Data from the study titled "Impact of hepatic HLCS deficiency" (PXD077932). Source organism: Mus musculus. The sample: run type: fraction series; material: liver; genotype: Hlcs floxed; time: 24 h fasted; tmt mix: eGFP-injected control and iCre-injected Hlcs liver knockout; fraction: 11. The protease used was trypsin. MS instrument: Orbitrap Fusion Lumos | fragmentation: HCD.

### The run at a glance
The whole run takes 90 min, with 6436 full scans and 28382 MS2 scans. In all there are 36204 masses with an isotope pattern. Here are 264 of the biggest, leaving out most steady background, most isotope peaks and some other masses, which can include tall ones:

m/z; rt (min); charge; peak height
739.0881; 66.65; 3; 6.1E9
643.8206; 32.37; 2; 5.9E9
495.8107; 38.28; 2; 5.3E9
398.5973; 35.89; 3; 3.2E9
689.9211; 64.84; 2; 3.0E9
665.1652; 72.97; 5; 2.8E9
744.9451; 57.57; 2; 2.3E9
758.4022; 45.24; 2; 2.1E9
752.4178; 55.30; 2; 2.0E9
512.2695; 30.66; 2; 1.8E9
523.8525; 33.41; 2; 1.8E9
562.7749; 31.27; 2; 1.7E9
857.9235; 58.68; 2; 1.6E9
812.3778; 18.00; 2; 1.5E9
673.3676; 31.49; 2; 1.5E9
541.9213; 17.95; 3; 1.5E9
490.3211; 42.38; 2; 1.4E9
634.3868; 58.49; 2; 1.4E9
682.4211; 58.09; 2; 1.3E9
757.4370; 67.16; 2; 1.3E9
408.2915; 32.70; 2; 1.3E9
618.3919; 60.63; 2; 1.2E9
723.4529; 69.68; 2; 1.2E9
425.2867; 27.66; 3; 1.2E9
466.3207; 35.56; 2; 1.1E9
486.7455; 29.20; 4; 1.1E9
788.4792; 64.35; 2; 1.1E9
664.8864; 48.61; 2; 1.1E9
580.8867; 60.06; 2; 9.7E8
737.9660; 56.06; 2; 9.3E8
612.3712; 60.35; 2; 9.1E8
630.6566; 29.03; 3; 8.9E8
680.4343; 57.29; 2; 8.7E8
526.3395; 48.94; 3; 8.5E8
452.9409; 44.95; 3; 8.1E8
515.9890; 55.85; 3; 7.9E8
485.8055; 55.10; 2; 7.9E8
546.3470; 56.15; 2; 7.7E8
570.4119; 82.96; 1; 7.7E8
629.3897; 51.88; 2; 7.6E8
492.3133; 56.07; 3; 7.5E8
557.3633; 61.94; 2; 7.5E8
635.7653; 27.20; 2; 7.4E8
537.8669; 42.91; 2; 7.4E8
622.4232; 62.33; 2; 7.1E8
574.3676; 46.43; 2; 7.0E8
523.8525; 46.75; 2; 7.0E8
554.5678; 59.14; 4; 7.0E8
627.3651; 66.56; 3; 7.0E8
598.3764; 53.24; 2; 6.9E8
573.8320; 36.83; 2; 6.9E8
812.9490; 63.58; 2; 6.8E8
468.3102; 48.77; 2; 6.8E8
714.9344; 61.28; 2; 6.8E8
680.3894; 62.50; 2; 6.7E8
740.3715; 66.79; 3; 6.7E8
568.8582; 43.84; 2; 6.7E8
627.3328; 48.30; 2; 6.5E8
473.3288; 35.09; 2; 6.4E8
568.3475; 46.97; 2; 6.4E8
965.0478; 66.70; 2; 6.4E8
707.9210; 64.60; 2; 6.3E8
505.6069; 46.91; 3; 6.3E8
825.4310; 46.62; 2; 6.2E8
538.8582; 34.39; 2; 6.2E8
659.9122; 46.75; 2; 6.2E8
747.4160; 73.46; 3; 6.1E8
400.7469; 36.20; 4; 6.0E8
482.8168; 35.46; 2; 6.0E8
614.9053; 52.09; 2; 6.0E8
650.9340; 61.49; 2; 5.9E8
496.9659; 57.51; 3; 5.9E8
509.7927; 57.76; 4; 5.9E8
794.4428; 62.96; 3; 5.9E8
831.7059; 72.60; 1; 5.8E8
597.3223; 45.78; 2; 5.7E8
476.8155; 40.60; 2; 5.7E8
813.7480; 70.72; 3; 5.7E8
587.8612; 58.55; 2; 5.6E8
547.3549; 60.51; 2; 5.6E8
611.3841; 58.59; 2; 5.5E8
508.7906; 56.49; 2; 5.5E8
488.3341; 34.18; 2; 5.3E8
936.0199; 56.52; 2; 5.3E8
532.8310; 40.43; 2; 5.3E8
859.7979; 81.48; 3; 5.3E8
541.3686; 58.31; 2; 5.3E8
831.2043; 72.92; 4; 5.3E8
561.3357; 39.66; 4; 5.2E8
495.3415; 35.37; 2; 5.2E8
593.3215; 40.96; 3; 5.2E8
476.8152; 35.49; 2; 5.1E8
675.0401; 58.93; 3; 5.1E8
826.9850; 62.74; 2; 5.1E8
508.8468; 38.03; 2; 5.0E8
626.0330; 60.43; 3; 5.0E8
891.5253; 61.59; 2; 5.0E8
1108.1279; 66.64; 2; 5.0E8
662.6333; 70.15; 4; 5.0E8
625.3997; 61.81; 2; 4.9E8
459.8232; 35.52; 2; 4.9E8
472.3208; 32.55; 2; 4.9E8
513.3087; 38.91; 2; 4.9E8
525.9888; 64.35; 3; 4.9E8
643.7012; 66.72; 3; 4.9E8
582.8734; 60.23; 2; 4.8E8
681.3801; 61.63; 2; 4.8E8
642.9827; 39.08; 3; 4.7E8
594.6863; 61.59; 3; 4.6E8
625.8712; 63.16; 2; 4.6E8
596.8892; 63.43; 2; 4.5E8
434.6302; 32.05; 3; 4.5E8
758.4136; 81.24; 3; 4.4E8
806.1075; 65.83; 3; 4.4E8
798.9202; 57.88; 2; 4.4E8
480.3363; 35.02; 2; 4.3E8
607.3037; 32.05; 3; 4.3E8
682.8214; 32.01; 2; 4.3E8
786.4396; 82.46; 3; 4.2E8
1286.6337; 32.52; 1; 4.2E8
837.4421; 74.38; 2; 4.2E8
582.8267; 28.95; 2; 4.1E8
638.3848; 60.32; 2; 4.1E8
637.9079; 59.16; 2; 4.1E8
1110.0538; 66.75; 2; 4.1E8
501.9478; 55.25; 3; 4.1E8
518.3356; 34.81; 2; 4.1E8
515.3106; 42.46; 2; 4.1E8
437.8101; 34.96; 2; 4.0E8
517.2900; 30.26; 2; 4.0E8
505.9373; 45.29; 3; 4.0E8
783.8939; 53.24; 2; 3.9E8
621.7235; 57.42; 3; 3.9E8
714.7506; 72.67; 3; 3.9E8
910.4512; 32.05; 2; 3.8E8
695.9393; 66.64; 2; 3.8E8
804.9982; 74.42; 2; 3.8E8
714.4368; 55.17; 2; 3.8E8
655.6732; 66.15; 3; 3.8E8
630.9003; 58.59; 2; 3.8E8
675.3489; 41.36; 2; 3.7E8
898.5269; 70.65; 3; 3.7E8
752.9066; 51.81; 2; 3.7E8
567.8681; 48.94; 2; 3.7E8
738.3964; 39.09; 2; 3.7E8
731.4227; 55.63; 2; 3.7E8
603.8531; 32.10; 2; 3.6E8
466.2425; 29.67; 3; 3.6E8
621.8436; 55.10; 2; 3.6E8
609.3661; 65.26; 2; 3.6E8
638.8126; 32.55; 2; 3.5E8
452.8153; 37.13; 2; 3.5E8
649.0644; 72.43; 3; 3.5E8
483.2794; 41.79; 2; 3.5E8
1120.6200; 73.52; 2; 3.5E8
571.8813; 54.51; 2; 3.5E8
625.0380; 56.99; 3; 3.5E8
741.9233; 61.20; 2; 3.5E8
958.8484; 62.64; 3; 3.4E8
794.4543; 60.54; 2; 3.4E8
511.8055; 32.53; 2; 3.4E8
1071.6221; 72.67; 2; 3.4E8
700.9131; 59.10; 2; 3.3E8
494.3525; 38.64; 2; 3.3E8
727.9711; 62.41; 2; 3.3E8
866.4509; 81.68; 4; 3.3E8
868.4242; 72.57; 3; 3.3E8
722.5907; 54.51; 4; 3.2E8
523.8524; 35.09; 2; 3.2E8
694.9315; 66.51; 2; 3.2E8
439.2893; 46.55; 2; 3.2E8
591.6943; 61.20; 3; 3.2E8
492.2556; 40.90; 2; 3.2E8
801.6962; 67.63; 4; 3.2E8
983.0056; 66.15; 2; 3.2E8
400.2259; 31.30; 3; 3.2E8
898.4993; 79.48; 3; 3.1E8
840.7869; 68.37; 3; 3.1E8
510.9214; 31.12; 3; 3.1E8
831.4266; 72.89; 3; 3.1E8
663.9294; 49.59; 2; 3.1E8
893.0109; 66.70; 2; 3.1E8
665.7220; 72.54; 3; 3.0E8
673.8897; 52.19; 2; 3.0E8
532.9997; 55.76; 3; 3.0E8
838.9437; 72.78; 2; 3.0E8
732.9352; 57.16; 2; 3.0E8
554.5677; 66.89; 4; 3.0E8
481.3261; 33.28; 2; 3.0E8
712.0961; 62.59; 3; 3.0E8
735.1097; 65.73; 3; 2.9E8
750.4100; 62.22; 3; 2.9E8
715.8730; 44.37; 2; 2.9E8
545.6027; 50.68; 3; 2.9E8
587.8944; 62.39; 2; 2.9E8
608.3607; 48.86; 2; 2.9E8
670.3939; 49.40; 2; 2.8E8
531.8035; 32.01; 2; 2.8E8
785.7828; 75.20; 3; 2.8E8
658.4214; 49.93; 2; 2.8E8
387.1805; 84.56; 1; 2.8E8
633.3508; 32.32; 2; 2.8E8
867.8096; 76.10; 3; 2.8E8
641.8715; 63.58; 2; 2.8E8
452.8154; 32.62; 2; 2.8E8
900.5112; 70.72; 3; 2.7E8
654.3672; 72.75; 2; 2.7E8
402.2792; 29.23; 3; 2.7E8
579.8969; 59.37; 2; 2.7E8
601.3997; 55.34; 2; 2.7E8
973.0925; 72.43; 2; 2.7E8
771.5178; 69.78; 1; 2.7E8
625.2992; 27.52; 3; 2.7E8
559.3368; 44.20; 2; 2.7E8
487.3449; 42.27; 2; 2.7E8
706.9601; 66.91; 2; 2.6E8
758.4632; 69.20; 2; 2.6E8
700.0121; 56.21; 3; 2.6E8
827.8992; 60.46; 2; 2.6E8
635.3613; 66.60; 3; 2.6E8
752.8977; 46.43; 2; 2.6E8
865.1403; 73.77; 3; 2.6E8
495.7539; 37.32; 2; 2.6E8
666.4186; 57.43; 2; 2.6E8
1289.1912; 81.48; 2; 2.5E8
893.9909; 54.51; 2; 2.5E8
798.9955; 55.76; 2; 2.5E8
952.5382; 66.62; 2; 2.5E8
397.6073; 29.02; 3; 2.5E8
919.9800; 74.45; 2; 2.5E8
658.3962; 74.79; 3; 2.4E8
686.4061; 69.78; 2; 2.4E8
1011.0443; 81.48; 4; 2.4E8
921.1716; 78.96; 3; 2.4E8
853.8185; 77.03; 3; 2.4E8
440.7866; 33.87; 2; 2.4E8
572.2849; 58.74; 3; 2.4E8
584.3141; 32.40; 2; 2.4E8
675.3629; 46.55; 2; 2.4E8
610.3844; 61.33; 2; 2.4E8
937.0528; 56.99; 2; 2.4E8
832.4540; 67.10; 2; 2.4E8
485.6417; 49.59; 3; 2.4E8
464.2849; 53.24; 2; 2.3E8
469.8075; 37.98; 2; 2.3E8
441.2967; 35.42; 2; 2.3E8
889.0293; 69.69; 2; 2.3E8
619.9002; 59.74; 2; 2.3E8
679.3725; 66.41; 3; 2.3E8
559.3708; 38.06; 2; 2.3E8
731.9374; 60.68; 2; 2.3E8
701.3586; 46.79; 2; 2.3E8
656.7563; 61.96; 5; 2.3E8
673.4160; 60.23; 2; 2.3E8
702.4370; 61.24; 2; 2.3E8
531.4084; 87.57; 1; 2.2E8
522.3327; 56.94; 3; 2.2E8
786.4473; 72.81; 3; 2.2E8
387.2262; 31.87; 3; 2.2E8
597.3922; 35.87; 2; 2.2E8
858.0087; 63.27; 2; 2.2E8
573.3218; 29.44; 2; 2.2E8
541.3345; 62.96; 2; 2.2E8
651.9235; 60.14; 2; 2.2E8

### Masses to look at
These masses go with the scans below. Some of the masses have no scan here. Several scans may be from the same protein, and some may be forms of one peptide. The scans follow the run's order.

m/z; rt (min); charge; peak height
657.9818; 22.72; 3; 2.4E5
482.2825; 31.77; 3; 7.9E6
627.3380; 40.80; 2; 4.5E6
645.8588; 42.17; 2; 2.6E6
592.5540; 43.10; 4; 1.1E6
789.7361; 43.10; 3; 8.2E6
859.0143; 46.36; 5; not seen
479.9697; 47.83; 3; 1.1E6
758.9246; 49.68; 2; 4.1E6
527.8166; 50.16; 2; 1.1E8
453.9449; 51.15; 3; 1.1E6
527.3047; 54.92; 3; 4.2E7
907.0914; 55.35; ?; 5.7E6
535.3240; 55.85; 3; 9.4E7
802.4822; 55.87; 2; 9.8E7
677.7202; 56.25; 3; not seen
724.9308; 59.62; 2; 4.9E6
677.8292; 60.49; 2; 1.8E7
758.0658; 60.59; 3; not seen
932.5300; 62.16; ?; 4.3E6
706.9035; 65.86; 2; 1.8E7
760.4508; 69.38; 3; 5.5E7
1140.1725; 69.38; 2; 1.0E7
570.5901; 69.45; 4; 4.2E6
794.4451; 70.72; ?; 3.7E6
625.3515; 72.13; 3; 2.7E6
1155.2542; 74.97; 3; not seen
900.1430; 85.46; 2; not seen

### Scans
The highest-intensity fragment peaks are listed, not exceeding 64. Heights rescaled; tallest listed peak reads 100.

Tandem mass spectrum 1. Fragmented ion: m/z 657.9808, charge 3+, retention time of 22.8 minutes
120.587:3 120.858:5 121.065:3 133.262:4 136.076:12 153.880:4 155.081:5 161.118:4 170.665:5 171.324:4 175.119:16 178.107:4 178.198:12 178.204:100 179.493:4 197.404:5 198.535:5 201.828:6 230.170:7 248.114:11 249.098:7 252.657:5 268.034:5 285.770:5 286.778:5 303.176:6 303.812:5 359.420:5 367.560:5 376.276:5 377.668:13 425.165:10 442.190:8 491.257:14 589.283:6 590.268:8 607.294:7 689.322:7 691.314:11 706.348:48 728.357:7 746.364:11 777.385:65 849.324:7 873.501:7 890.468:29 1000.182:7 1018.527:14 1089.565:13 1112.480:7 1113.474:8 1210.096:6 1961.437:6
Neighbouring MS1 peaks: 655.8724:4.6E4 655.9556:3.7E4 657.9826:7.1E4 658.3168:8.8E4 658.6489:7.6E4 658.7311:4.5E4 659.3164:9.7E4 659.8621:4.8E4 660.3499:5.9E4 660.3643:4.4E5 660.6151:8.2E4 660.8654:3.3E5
Plausible peptides:
1. QHLNNM(+15.99)EAQLASQSTQR (prob. 0.99)
Protein: Nucleoprotein TPR (Tpr, F6ZDS4)
Peak identities:
777.385	y7
706.348	y6
890.468	y8
175.119	y1
1018.527	y9
491.257	y4
377.668	b6++
1089.565	y10
248.114	b2-H2O
442.190	b7++
590.268	b5-NH3
689.322	y6-NH3
607.294	b5
249.098	b2-NH3
589.283	b5-H2O
303.176	y2

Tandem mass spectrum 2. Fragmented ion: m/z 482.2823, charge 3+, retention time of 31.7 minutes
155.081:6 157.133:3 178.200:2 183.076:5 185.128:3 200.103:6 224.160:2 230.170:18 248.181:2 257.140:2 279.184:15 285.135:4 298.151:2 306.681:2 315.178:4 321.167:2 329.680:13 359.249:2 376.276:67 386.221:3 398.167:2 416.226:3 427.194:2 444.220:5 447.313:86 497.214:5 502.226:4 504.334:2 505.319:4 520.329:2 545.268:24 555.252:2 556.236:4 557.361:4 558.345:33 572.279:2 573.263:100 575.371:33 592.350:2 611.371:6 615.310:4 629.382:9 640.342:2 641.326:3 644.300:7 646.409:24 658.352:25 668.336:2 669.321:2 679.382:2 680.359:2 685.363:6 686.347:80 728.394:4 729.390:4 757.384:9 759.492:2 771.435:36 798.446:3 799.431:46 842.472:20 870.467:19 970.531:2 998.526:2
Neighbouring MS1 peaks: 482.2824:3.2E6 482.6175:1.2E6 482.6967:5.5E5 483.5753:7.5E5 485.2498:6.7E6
Plausible peptides:
1. ASREEILAQAK(+229.16) (prob. 0.99)
Protein: Myosin-9 (Myh9, Q8VDD5)
Peak identities:
573.263	b5
447.313	y2
686.347	b6
376.276	y1
799.431	b7
771.435	a7
558.345	y3-NH3
575.371	y3
658.352	a6
646.409	y4
545.268	a5
842.472	a8
870.467	b8
230.170	cleaved tag
629.382	y4-NH3
200.103	internal AQ
444.220	b4
556.236	b5-NH3
315.178	b3
502.226	internal SREE
557.361	y3-H2O
157.133	internal LA-CO
416.226	a4
185.128	internal LA
759.492	y5
427.194	b4-NH3
555.252	b5-H2O
298.151	b3-NH3
224.160	y2++
970.531	a9
668.336	b6-H2O
669.321	b6-NH3
359.249	y1-NH3
998.526	b9

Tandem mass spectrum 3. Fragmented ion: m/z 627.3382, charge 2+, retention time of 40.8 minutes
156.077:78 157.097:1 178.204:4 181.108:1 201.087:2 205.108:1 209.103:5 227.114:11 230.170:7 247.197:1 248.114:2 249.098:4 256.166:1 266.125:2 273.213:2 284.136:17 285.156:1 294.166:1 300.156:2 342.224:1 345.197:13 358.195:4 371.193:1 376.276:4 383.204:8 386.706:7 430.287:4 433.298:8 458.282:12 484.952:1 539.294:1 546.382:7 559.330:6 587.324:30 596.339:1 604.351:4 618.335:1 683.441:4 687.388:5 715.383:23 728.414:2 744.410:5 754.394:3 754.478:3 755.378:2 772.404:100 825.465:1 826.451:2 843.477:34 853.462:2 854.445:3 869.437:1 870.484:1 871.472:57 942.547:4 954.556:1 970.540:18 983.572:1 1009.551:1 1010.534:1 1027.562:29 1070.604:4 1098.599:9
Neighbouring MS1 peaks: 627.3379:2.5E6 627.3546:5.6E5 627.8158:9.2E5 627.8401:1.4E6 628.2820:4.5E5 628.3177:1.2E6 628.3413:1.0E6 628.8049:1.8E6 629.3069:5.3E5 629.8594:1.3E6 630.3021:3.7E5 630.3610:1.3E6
Plausible peptides:
1. (+229.16)-DLEQGVVGAH (prob. 0.99)
Protein: Glyoxylate reductase/hydroxypyruvate reductase (Grhpr, Q91Z53)
Peak identities:
772.404	b5
156.077	y1
871.472	b6
843.477	a6
587.324	b3
1027.562	b8
715.383	b4
970.540	b7
284.136	y3
345.197	b1
458.282	b2
227.114	y2
1098.599	b9
383.204	y4
230.170	cleaved tag
559.330	a3
687.388	a4
209.103	y2-H2O
744.410	a5
430.287	a2
1070.604	a9
942.547	a7
854.445	b6-NH3
754.394	b5-H2O
266.125	y3-H2O
755.378	b5-NH3
853.462	b6-H2O
157.097	internal GV
1010.534	b8-NH3
618.335	precursor-H2O++
1009.551	b8-H2O
285.156	internal QGV
539.294	y6
256.166	internal GVV
371.193	internal LEQ

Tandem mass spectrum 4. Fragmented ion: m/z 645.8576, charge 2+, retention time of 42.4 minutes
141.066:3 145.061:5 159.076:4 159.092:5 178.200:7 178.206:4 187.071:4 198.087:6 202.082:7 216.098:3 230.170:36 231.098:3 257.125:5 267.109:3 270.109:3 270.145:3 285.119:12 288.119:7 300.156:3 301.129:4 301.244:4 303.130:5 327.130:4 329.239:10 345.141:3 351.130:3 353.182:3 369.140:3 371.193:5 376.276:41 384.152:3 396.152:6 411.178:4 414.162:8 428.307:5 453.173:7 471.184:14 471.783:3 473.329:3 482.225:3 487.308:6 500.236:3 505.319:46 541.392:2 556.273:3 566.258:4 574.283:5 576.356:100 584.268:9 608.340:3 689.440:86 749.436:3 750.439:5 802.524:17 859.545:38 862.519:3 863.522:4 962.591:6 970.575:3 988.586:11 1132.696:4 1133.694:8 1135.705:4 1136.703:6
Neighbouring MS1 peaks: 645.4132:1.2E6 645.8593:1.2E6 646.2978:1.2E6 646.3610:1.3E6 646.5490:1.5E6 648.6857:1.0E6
Plausible peptides:
1. SGGTEGLLAEK(+229.16) (prob. 0.99)
Protein: Signal recognition particle subunit SRP68 (Srp68, Q8BMA6)
Peak identities:
576.356	y3
689.440	y4
505.319	y2
376.276	y1
859.545	y6
230.170	cleaved tag
802.524	y5
471.184	b6-H2O
285.119	b4-H2O
988.586	y7
584.268	b7-H2O
414.162	b5-H2O
288.119	internal GTE
202.082	b3
198.087	internal GGT-H2O
487.308	y2-H2O
145.061	b2
303.130	b4
159.076	internal GT
187.071	internal EG
970.575	y7-H2O
231.098	internal TE
270.109	internal GTE-H2O
300.156	internal EGL
141.066	internal GT-H2O
345.141	internal GGTE
216.098	internal GGT

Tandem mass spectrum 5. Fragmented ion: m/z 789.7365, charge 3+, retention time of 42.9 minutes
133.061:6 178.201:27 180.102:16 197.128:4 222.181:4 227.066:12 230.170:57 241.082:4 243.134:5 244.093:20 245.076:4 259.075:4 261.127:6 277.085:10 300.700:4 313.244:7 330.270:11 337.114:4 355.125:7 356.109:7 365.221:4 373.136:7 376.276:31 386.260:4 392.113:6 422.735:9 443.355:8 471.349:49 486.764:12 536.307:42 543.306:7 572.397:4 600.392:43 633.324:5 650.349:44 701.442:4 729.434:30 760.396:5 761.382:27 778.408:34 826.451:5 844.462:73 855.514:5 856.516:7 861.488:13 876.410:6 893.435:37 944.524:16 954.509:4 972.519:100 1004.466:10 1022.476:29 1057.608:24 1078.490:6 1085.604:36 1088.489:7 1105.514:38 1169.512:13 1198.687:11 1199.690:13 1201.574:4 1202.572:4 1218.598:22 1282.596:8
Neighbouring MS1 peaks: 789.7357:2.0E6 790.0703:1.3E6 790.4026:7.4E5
Plausible peptides:
1. K(+229.16)LEEDQIIM(+15.99)EDQNC(+57.02)K(+229.16) (prob. 0.95)
Protein: Myosin-9 (Myh9, Q8VDD5)
Peak identities:
972.519	b6
844.462	b5
230.170	cleaved tag
471.349	b2
650.349	y3
600.392	b3
536.307	y2
1105.514	y7-CH4SO
893.435	y5
1085.604	b7
778.408	y4
376.276	y1
729.434	b4
1022.476	y6
761.382	y4-NH3
1057.608	a7
1218.598	y8-CH4SO
244.093	internal DQ
944.524	a6
1169.512	y7
1199.690	b8 isotope
227.066	internal ED-H2O
486.764	b6++
330.270	a1
1198.687	b8
1004.466	y6-H2O
277.085	internal M(+15.99)E
422.735	b5++
1282.596	y8
443.355	a2
355.125	internal EDQ-H2O
543.306	b7++
373.136	internal EDQ
392.113	internal M(+15.99)ED
876.410	y5-NH3
261.127	internal IM(+15.99)
633.324	y3-NH3
826.451	b5-H2O
760.396	y4-H2O
243.134	internal LE
701.442	a4
259.075	internal M(+15.99)E-H2O
245.076	internal ED
572.397	a3
954.509	b6-H2O
365.221	b4++
300.700	b3++

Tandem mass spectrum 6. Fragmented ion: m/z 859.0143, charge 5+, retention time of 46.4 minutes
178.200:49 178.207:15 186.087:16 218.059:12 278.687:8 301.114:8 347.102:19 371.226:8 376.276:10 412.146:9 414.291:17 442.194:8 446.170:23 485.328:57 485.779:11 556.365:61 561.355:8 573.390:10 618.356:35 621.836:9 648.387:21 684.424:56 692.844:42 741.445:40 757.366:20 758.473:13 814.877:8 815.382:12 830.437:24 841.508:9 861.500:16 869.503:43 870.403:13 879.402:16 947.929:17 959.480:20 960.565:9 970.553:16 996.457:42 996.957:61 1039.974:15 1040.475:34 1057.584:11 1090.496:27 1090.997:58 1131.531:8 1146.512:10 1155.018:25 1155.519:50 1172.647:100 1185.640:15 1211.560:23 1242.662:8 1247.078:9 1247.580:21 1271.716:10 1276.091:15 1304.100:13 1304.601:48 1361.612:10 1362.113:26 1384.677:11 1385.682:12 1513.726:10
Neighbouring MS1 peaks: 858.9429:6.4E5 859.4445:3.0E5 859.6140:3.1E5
Plausible peptides:
1. (+229.16)-LAAAQGQTSQGPTQDGGALETSPHEDEPRGDEPDVASVSR as its M+1 isotope (prob. 0.99)
Protein: Elongation factor-like GTPase 1 (Efl1, Q8C0D5)
Peak identities:
996.957	y18++ isotope
556.365	b4
1090.997	y20++ isotope
485.328	b3
684.424	b5
1155.519	y21++ isotope
1304.601	y25++ isotope
869.503	b7
996.457	y18++
692.844	y13++
741.445	b6
618.356	y6
1040.475	y19++ isotope
1090.496	y20++
1362.113	y26++ isotope
1155.018	y21++
830.437	y8
1211.560	y22++
1247.580	y23++ isotope
757.366	y14++
959.480	y9
414.291	b2
947.929	y17++
970.553	b8
879.402	y16++
186.087	internal QG
1039.974	y19++
1185.640	b10
870.403	y16-H2O++
1304.100	y25++
1385.682	y13 isotope
815.382	y15++ isotope
1057.584	b9
1384.677	y13
1146.512	y21-NH3++
1361.612	y26++
1513.726	y14
841.508	a7
1247.078	y23++
1131.531	y11
301.114	internal QDG
1242.662	b11
814.877	y15++
442.194	internal PTQD

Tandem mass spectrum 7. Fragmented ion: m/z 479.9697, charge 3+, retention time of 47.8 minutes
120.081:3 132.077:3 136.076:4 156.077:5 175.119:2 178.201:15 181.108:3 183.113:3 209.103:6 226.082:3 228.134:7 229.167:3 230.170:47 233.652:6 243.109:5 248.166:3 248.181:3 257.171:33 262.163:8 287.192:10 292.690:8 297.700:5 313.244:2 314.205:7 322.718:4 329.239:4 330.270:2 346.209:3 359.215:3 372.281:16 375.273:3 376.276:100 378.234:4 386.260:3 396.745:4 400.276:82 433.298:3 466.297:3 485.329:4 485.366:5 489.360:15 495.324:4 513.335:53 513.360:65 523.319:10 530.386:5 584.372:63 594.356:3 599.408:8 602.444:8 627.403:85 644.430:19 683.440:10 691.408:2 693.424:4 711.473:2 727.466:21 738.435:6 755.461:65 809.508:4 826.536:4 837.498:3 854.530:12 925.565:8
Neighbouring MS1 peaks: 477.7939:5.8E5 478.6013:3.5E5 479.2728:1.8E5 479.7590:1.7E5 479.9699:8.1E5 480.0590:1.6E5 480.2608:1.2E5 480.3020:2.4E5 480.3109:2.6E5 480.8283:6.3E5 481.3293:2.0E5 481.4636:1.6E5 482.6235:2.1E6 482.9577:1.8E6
Plausible peptides:
1. (+229.16)-GILNQVAHK(+229.16) (prob. 0.99)
Protein: Large ribosomal subunit protein uL16m (Mrpl16, Q99N93)
Peak identities:
376.276	y1
627.403	b4
400.276	b2
755.461	b5
513.360	b3
584.372	y3
513.335	y2
230.170	cleaved tag
257.171	y2++
727.466	a5
372.281	a2
854.530	b6
287.192	b1
683.440	y4
925.565	b7
599.408	a4
292.690	y3++
228.134	internal LN
209.103	internal AH
738.435	b5-NH3
485.366	a3
243.109	internal NQ
826.536	a6
495.324	y2-H2O
837.498	b6-NH3
181.108	internal AH-CO

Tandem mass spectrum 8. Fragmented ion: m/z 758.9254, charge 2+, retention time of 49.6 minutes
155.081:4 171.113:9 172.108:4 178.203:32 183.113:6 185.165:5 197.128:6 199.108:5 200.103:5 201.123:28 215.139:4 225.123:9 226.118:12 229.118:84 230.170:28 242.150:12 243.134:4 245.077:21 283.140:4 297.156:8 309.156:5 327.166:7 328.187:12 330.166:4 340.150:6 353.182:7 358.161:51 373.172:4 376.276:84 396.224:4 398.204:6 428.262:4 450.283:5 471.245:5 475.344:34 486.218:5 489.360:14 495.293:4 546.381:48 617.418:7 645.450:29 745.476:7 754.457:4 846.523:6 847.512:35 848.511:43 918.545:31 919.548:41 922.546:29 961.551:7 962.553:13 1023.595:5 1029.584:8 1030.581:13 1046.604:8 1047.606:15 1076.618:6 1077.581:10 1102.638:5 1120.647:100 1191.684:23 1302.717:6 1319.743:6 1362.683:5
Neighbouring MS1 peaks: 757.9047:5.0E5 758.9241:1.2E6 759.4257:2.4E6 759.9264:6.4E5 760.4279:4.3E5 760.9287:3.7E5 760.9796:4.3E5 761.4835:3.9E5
Plausible peptides:
1. LDELQASDVAVK(+229.16) (prob. 0.99)
Protein: Nucleoprotein TPR (Tpr, F6ZDS4)
Peak identities:
376.276	y1
229.118	b2
358.161	b3
546.381	y3
847.512	y6
475.344	y2
918.545	y7
645.450	y4
230.170	cleaved tag
201.123	a2
245.077	internal DE
242.150	internal LQ
225.123	internal EL-H2O
171.113	internal VA
1029.584	y8-NH3
1046.604	y8
340.150	b3-H2O
200.103	internal QA
486.218	internal DELQ
471.245	b4
373.172	internal ASDV
215.139	internal EL-CO
172.108	internal QA-CO
330.166	a3
243.134	internal EL

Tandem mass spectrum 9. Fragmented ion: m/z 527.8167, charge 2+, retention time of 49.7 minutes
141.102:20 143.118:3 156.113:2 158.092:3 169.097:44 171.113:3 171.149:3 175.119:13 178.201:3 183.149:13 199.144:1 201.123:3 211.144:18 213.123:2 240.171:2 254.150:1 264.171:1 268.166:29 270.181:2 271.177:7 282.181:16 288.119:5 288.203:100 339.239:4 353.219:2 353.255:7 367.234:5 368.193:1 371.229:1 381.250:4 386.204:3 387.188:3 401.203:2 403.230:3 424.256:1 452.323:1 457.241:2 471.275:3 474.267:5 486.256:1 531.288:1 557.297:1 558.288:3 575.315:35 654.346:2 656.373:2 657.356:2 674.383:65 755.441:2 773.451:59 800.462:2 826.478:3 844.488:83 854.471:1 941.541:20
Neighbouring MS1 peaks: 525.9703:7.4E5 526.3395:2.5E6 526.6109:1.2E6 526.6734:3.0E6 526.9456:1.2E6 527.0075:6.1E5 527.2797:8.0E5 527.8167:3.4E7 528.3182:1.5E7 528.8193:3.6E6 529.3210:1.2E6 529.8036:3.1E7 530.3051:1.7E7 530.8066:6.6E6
Plausible peptides: unknown

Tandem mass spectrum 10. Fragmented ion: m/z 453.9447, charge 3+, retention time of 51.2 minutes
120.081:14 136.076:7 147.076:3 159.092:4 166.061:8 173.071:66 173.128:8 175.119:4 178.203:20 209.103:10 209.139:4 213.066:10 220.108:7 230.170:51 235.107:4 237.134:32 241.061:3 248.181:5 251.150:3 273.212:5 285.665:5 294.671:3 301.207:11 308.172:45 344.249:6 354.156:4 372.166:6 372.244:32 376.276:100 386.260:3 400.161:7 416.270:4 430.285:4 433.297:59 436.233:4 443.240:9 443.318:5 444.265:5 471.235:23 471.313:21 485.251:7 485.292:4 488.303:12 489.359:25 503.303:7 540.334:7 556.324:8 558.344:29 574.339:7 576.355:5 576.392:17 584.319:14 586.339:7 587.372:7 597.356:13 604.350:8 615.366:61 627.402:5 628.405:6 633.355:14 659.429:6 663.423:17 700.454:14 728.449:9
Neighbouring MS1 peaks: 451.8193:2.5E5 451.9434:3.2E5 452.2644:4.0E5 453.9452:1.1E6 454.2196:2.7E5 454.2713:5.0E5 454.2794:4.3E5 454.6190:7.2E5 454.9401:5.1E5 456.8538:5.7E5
Plausible peptides:
1. VHAYIISSLK(+229.16) (prob. 0.99)
Protein: EH domain-containing protein 1 (Ehd1, Q9WVK4) (or a close relative)
Peak identities:
376.276	y1
230.170	cleaved tag
308.172	b3
237.134	b2
489.359	y2
471.235	b4
576.392	y3
663.423	y4
584.319	b5
443.240	a4
556.324	a5
485.251	internal HAYI
136.076	immonium Y
372.166	internal HAY
436.233	b8++
209.139	a2

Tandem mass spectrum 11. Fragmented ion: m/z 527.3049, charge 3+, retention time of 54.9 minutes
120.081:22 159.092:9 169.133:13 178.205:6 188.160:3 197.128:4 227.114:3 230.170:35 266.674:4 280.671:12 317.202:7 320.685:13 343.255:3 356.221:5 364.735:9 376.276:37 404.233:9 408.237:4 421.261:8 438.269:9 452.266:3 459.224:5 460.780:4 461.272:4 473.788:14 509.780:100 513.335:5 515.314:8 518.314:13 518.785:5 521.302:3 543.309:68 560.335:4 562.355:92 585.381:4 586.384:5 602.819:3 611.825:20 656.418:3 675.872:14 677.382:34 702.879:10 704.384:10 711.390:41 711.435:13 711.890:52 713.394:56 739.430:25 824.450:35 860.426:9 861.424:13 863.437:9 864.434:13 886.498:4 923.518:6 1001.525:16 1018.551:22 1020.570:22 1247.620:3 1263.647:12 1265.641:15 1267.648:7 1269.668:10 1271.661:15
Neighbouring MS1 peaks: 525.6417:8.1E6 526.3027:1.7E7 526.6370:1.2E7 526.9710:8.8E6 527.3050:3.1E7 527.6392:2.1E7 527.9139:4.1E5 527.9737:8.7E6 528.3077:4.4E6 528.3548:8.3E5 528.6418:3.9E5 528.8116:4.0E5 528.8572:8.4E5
Plausible peptides:
1. (+229.16)-SSRPVFDWK(+229.16) (prob. 0.99)
Protein: Glutaryl-CoA dehydrogenase, mitochondrial (Gcdh, Q60759)
Peak identities:
509.780	b7++
562.355	y2
543.309	b3-NH3
376.276	y1
824.450	y4
230.170	cleaved tag
677.382	y3
739.430	b5-NH3
120.081	immonium F
1018.551	b7
1020.570	y6
1001.525	b7-NH3
320.685	b4-NH3++
169.133	internal PV-CO
280.671	b3++
404.233	b2
159.092	immonium W
317.202	b1
923.518	y5
459.224	internal PVFD
560.335	b3
197.128	internal PV
886.498	b6-NH3
521.302	precursor-H2O+++
452.266	b6++
602.819	b8++

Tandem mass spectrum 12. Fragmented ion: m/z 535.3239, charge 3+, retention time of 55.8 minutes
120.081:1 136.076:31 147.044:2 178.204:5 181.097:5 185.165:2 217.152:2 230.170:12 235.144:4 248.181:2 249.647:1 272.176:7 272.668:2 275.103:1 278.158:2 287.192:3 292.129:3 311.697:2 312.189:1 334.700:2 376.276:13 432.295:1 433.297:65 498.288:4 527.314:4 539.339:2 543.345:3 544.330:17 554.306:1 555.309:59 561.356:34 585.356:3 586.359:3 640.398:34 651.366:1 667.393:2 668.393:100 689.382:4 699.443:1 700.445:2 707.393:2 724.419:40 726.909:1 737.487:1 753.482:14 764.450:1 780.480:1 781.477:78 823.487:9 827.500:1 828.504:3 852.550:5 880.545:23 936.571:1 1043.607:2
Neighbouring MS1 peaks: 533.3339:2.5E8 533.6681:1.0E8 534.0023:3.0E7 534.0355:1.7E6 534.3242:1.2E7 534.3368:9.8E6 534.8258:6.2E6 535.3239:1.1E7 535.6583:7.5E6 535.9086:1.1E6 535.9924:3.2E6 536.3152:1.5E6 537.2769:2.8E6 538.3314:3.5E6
Plausible peptides:
1. (+229.16)-GPNGLLVYQGK(+229.16) (prob. 0.99)
Protein: NADH-cytochrome b5 reductase 3 (Cyb5r3, Q9DCN2)
Peak identities:
668.393	b5
781.477	b6
433.297	y2
555.309	b4
724.419	y4
640.398	a5
561.356	y3
136.076	immonium Y
880.545	b7
544.330	y3-NH3
753.482	a6
376.276	y1
230.170	cleaved tag
823.487	y5
852.550	a7
498.288	b3
527.314	a4
292.129	internal YQ
287.192	b1
543.345	y3-H2O
272.668	y3-NH3++
707.393	y4-NH3
217.152	y2++
1043.607	b8
936.571	y6
651.366	b5-NH3
764.450	b6-NH3

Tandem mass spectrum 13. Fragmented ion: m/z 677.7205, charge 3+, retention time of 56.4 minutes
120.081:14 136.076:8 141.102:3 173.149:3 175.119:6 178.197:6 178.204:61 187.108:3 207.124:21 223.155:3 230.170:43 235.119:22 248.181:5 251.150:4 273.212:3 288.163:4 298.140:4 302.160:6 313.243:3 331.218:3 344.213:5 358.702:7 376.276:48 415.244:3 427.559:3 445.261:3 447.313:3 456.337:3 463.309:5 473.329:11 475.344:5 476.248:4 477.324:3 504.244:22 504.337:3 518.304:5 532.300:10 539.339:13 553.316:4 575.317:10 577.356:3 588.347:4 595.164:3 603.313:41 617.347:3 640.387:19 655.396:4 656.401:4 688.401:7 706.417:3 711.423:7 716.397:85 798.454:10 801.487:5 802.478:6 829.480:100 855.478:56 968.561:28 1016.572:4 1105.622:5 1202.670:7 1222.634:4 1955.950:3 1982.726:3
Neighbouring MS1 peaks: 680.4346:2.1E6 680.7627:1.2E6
Plausible peptides:
1. (+229.16)-NC(+57.02)VILPHIGSATYK(+229.16) (prob. 0.99)
Protein: Glyoxylate reductase/hydroxypyruvate reductase (Grhpr, Q91Z53)
Peak identities:
829.480	b5
716.397	b4
855.478	y6
376.276	y1
230.170	cleaved tag
603.313	b3
968.561	y7
235.119	internal PH
504.244	b2
207.124	internal PH-CO
640.387	y3
539.339	y2
575.317	a3
532.300	b7++
798.454	y5
136.076	immonium Y
688.401	a4
711.423	y4
1202.670	y9
1105.622	y8
344.213	b1
801.487	a5
251.150	internal HI
476.248	a2
553.316	y8++
223.155	internal HI-CO
617.347	b9++
706.417	y11-NH3++

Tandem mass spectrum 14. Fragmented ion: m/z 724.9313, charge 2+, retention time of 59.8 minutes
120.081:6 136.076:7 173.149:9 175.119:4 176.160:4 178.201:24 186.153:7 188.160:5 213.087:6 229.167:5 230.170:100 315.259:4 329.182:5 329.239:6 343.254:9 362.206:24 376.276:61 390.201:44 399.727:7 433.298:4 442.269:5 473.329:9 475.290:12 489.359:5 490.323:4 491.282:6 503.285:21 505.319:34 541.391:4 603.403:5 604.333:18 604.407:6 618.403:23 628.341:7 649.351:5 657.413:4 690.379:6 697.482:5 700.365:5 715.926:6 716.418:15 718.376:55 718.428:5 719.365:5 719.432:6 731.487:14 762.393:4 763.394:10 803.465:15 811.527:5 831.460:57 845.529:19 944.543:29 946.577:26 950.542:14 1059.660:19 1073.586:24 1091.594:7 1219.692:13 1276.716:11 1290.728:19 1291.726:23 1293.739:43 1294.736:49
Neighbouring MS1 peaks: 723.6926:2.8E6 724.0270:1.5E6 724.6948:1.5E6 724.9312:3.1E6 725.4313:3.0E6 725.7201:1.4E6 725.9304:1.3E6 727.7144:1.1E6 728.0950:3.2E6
Plausible peptides:
1. (+229.16)-C(+57.02)LTNLIEK(+229.16) (prob. 0.99)
Protein: Complement factor B (Cfb, P04186)
Peak identities:
230.170	cleaved tag
376.276	y1
831.460	b5
718.376	b4
390.201	b1
505.319	y2
944.543	b6
946.577	y6
1073.586	b7
362.206	a1
618.403	y3
503.285	b2
1059.660	y7
845.529	y5
604.333	b3
716.418	precursor-NH3++
803.465	a5
731.487	y4
475.290	a2
690.379	a4
715.926	precursor-H2O++
700.365	b4-H2O
329.182	internal LTN
442.269	internal LTNL

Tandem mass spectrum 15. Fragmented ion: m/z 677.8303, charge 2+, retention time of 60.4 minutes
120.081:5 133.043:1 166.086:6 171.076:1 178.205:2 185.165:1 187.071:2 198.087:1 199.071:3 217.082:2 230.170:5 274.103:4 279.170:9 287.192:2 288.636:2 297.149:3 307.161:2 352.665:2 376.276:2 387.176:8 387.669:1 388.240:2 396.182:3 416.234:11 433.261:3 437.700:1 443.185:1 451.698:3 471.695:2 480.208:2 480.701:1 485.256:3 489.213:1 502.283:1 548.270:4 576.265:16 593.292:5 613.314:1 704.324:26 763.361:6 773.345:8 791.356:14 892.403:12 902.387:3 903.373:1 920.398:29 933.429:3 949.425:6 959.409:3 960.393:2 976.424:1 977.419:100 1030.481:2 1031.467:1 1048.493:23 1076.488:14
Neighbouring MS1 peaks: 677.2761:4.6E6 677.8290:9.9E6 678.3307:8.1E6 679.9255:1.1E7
Plausible peptides:
1. (+229.16)-GEC(+57.02)QSEGVLF (prob. 0.99)
Protein: Hemopexin (Hpx, Q91X72)
Peak identities:
977.419	b7
920.398	b6
704.324	b4
1048.493	a8
576.265	b3
791.356	b5
1076.488	b8
892.403	a6
416.234	b2
279.170	y2
773.345	b5-H2O
763.361	a5
166.086	y1
949.425	a7
230.170	cleaved tag
120.081	immonium F
548.270	a3
274.103	internal SEG
959.409	b7-H2O
902.387	b6-H2O
199.071	internal SE-H2O
217.082	internal SE
960.393	b7-NH3
388.240	a2
187.071	internal EG
287.192	b1
133.043	immonium C(cam)
903.373	b6-NH3

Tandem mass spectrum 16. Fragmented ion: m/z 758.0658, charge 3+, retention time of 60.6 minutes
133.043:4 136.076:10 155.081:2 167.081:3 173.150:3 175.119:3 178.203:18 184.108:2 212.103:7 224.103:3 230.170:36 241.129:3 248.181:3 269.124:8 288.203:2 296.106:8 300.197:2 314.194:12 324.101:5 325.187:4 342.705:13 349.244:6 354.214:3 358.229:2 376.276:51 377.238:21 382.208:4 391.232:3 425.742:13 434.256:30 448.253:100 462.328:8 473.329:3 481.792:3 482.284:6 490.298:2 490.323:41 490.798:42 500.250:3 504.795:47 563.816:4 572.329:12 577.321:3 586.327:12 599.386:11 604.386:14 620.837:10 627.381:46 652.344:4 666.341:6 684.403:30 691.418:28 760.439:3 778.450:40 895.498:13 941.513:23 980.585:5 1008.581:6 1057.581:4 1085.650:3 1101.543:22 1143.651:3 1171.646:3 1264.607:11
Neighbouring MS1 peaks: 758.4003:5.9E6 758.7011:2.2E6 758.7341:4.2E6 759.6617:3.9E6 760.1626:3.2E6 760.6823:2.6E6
Plausible peptides:
1. (+229.16)-FIHGPNLYC(+57.02)YSSIDK(+229.16) (prob. 0.99)
Protein: Hemopexin (Hpx, Q91X72)
Peak identities:
448.253	b6++
376.276	y1
504.795	b7++
627.381	b3
490.323	b2
778.450	y5
230.170	cleaved tag
684.403	b4
691.418	y4
941.513	y6
1101.543	y7
377.238	b1
604.386	y3
895.498	b6
342.705	b4++
586.327	b8++
314.194	b3++
599.386	a3
1264.607	y8
136.076	immonium Y
462.328	a2
296.106	internal YC(+57.02)-CO
269.124	internal GPN
212.103	internal PN
1008.581	b7
349.244	a1
666.341	b9++
324.101	internal YC(+57.02)
980.585	a7
325.187	internal PNL
382.208	internal GPNL
133.043	immonium C(cam)
1171.646	b8
391.232	b5++
1143.651	a8
760.439	y5-H2O
577.321	b8-H2O++
184.108	internal PN-CO
155.081	internal GP

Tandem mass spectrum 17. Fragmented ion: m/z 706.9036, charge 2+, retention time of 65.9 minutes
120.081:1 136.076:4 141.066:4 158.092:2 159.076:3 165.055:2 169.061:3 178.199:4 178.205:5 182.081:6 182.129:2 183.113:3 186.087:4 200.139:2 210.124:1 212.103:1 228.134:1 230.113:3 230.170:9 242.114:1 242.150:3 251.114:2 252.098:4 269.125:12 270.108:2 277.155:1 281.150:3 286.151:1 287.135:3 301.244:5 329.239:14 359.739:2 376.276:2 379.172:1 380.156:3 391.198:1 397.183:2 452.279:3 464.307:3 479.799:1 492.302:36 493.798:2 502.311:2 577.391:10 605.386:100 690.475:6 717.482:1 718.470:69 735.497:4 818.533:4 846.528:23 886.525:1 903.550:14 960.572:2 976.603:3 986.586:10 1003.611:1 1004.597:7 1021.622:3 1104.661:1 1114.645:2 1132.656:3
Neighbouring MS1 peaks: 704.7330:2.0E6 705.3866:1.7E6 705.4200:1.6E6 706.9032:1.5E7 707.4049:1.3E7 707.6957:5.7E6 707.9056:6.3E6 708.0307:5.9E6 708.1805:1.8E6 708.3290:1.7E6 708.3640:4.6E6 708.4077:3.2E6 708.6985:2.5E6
Plausible peptides:
1. (+229.16)-VYLIQGTQVY (prob. 0.99)
Protein: Hemopexin (Hpx, Q91X72)
Peak identities:
605.386	b3
718.470	b4
492.302	b2
846.528	b5
329.239	b1
903.550	b6
269.125	internal QGT-H2O
577.391	a3
986.586	b7-H2O
230.170	cleaved tag
1004.597	b7
182.081	y1
690.475	a4
301.244	a1
136.076	immonium Y
818.533	a5
141.066	internal GT-H2O
186.087	internal QG
230.113	internal TQ
976.603	a7
242.150	internal IQ
159.076	internal GT
1132.656	b8
281.150	y2
287.135	internal QGT
464.307	a2
158.092	internal QG-CO
1114.645	b8-H2O
200.139	internal QV-CO
1104.661	a8
391.198	y3-H2O
886.525	b6-NH3
212.103	internal TQ-H2O
228.134	internal QV
277.155	internal YL

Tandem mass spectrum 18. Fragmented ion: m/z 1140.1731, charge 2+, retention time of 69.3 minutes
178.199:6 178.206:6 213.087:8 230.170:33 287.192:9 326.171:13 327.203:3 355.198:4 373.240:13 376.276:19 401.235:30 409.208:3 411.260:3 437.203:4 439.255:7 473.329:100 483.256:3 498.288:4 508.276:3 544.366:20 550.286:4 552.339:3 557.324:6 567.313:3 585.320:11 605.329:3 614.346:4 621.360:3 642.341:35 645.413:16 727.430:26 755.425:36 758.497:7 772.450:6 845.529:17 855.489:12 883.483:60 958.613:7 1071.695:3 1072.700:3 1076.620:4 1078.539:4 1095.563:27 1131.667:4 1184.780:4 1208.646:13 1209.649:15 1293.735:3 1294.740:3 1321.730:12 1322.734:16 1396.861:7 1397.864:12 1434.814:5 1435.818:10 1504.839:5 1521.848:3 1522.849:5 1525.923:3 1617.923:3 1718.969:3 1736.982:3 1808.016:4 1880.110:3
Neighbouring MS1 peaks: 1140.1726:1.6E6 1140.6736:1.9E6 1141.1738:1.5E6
Plausible peptides:
1. (+229.16)-GNPSGIQPDLLISLTAPK(+229.16) (prob. 0.99)
Protein: NAD(P)H-hydrate epimerase (Naxe, Q8K4Z3)
Peak identities:
473.329	y2
883.483	b7
755.425	b6
642.341	b5
230.170	cleaved tag
401.235	b2
1095.563	b9
727.430	a6
544.366	y3
376.276	y1
845.529	y6
1322.734	b11 isotope
645.413	y4
1209.649	b10 isotope
373.240	a2
326.171	internal PDL
1208.646	b10
1397.864	y11 isotope
1321.730	b11
855.489	a7
585.320	b4
287.192	b1
213.087	internal PD
958.613	y7
1396.861	y11
439.255	internal PDLL
758.497	y5
557.324	a4
1434.814	b12
498.288	b3
614.346	a5
1184.780	y9
1078.539	b9-NH3
1131.667	precursor-NH3++
355.198	internal PSGI
552.339	internal PDLLI
1294.740	a11 isotope
1072.700	y8 isotope
483.256	internal PSGIQ
1071.695	y8
1293.735	a11
567.313	b4-H2O
1521.848	b13

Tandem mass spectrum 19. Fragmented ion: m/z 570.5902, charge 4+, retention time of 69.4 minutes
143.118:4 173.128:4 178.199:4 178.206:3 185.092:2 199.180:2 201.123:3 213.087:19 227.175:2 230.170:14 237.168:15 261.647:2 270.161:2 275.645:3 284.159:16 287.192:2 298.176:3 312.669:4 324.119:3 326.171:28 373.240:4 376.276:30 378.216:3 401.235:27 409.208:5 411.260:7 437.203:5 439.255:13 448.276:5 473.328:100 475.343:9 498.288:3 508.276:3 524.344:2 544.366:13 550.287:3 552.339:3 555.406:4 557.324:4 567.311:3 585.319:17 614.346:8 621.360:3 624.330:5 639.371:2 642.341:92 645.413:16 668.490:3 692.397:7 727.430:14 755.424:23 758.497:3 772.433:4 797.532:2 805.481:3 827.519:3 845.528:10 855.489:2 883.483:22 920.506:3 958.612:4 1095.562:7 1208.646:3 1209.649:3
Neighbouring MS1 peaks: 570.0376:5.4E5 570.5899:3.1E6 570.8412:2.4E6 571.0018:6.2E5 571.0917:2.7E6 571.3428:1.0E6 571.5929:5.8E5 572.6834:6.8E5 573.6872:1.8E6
The same neutral mass as scan 18, at another charge and at about the same time. Recurring here: scan 18's b10, y1, y2, y3, y4, y5, y6 and y7.
Plausible peptides:
1. (+229.16)-GNPSGIQPDLLISLTAPK(+229.16) (prob. 0.99)
Protein: NAD(P)H-hydrate epimerase (Naxe, Q8K4Z3)
Peak identities:
473.328	y2
642.341	b5
376.276	y1
326.171	internal PDL
401.235	b2
755.424	b6
883.483	b7
213.087	internal PD
585.319	b4
645.413	y4
237.168	y2++
230.170	cleaved tag
727.430	a6
544.366	y3
439.255	internal PDLL
845.528	y6
614.346	a5
1095.562	b9
624.330	b5-H2O
373.240	a2
173.128	internal IS-CO
557.324	a4
958.612	y7
201.123	internal IS
567.311	b4-H2O
758.497	y5
1209.649	b10 isotope
552.339	internal PDLLI
827.519	y6-H2O
1208.646	b10
498.288	b3
855.489	a7
639.371	internal PDLLIS
227.175	internal LL
287.192	b1
185.092	internal PS
199.180	internal LL-CO

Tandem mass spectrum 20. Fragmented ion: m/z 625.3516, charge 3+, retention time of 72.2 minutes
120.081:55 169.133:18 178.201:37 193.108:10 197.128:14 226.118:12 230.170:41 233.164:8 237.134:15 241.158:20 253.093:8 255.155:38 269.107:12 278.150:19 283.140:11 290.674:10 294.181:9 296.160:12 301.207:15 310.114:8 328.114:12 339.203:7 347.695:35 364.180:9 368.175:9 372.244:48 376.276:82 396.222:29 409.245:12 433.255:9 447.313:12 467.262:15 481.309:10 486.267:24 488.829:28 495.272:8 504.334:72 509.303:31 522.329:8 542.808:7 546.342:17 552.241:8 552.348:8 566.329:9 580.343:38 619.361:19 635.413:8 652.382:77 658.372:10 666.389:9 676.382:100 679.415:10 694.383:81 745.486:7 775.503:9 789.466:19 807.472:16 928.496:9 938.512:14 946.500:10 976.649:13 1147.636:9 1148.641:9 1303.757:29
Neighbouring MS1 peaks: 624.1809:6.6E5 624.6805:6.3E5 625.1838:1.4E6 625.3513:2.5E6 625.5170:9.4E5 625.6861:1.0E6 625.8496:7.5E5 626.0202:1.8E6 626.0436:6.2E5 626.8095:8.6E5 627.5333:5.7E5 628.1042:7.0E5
Plausible peptides: no reliable match

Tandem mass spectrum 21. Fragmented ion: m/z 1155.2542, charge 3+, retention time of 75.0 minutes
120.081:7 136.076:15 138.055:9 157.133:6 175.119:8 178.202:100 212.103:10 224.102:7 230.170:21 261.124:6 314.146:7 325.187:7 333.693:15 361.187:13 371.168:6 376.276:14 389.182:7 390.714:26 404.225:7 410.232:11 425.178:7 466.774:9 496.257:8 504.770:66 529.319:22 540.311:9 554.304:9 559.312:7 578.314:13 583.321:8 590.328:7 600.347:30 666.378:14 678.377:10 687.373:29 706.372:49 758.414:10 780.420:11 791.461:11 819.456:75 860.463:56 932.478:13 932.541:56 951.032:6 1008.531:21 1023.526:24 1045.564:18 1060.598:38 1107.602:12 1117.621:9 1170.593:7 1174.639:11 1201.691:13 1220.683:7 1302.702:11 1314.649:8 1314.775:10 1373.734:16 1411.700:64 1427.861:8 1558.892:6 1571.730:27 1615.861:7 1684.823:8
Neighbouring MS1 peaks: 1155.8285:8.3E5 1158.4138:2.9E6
Plausible peptides:
1. (+229.16)-GGSFQLLQGGQALEYLC(+57.02)PSGFYPYPVQTR as its M+1 isotope (prob. 0.99)
Protein: Complement factor B (Cfb, P04186)
Peak identities:
819.456	b6
1411.700	y12
932.541	b7
860.463	y7
706.372	b5
1060.598	b8
600.347	y5
1571.730	y13
1023.526	y8
230.170	cleaved tag
1373.734	b12
136.076	immonium Y
578.314	b4
1174.639	b10
791.461	a6
1302.702	b11
678.377	a5
1117.621	b9
175.119	y1
1684.823	y14
1314.649	y11
583.321	y5-NH3
1615.861	b14
404.225	y3
314.146	internal GGQA
120.081	immonium F
1170.593	y9
325.187	internal PVQ
389.182	internal PSGF
261.124	internal YP
371.168	internal QGGQ

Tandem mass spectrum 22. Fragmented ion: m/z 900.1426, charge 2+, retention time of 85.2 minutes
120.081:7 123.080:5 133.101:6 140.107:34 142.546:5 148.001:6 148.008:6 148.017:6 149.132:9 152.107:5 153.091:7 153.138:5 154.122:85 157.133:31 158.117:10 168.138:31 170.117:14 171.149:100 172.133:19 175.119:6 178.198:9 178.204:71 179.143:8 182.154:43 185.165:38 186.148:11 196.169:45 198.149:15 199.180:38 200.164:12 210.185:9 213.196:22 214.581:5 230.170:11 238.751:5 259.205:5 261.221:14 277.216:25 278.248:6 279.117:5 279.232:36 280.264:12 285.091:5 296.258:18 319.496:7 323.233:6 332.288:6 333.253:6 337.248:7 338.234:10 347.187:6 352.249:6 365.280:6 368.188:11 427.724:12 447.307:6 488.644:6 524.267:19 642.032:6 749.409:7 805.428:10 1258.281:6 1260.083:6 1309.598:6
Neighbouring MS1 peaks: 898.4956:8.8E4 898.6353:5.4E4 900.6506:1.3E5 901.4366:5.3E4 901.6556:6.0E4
Plausible peptides: unassigned

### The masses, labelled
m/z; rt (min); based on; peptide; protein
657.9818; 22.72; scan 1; QHLNNM(+15.99)EAQLASQSTQR; Tpr
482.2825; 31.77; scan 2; ASREEILAQAK(+229.16); Myh9
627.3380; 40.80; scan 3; (+229.16)-DLEQGVVGAH; Grhpr
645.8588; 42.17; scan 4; SGGTEGLLAEK(+229.16); Srp68
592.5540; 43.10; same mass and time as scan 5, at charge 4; K(+229.16)LEEDQIIM(+15.99)EDQNC(+57.02)K(+229.16); Myh9
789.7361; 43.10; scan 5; K(+229.16)LEEDQIIM(+15.99)EDQNC(+57.02)K(+229.16); Myh9
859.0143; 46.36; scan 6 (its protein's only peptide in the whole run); (+229.16)-LAAAQGQTSQGPTQDGGALETSPHEDEPRGDEPDVASVSR as its M+1 isotope; Efl1 (rests on one peptide)
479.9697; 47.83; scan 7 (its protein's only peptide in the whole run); (+229.16)-GILNQVAHK(+229.16); Mrpl16 (rests on one peptide)
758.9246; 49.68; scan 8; LDELQASDVAVK(+229.16); Tpr
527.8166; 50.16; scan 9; unassigned; -
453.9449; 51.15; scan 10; VHAYIISSLK(+229.16); Ehd1 (or a close relative)
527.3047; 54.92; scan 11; (+229.16)-SSRPVFDWK(+229.16); Gcdh
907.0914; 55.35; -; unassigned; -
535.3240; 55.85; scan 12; (+229.16)-GPNGLLVYQGK(+229.16); Cyb5r3
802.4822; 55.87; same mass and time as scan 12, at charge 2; (+229.16)-GPNGLLVYQGK(+229.16); Cyb5r3
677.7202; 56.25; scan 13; (+229.16)-NC(+57.02)VILPHIGSATYK(+229.16); Grhpr
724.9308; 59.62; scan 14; (+229.16)-C(+57.02)LTNLIEK(+229.16); Cfb
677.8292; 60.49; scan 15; (+229.16)-GEC(+57.02)QSEGVLF; Hpx
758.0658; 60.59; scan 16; (+229.16)-FIHGPNLYC(+57.02)YSSIDK(+229.16); Hpx
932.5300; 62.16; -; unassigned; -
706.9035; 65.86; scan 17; (+229.16)-VYLIQGTQVY; Hpx
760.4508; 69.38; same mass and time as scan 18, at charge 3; (+229.16)-GNPSGIQPDLLISLTAPK(+229.16); Naxe
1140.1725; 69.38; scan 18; (+229.16)-GNPSGIQPDLLISLTAPK(+229.16); Naxe
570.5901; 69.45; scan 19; (+229.16)-GNPSGIQPDLLISLTAPK(+229.16); Naxe
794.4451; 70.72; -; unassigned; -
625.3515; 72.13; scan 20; unassigned; -
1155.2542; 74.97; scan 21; (+229.16)-GGSFQLLQGGQALEYLC(+57.02)PSGFYPYPVQTR as its M+1 isotope; Cfb
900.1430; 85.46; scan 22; unassigned; -

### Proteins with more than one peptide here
- Scans 1 and 8: 2 peptides of Nucleoprotein TPR (Tpr, F6ZDS4). These scans cover residues 240-251 and 980-996 of its 2431 residues.
- Scans 2 and 5: 2 peptides of Myosin-9 (Myh9, Q8VDD5). These scans cover residues 975-989 and 1659-1669 of its 1960 residues.
- Scans 3 and 13: 2 peptides of Glyoxylate reductase/hydroxypyruvate reductase (Grhpr, Q91Z53). These scans cover residues 44-53 and 287-300 of its 328 residues.
- Scans 14 and 21: 2 peptides of Complement factor B (Cfb, P04186). These scans cover residues 43-71 and 289-296 of its 761 residues.
- Scans 15, 16 and 17: 3 peptides of Hemopexin (Hpx, Q91X72). These scans cover residues 151-160, 316-325 and 425-439 of its 460 residues.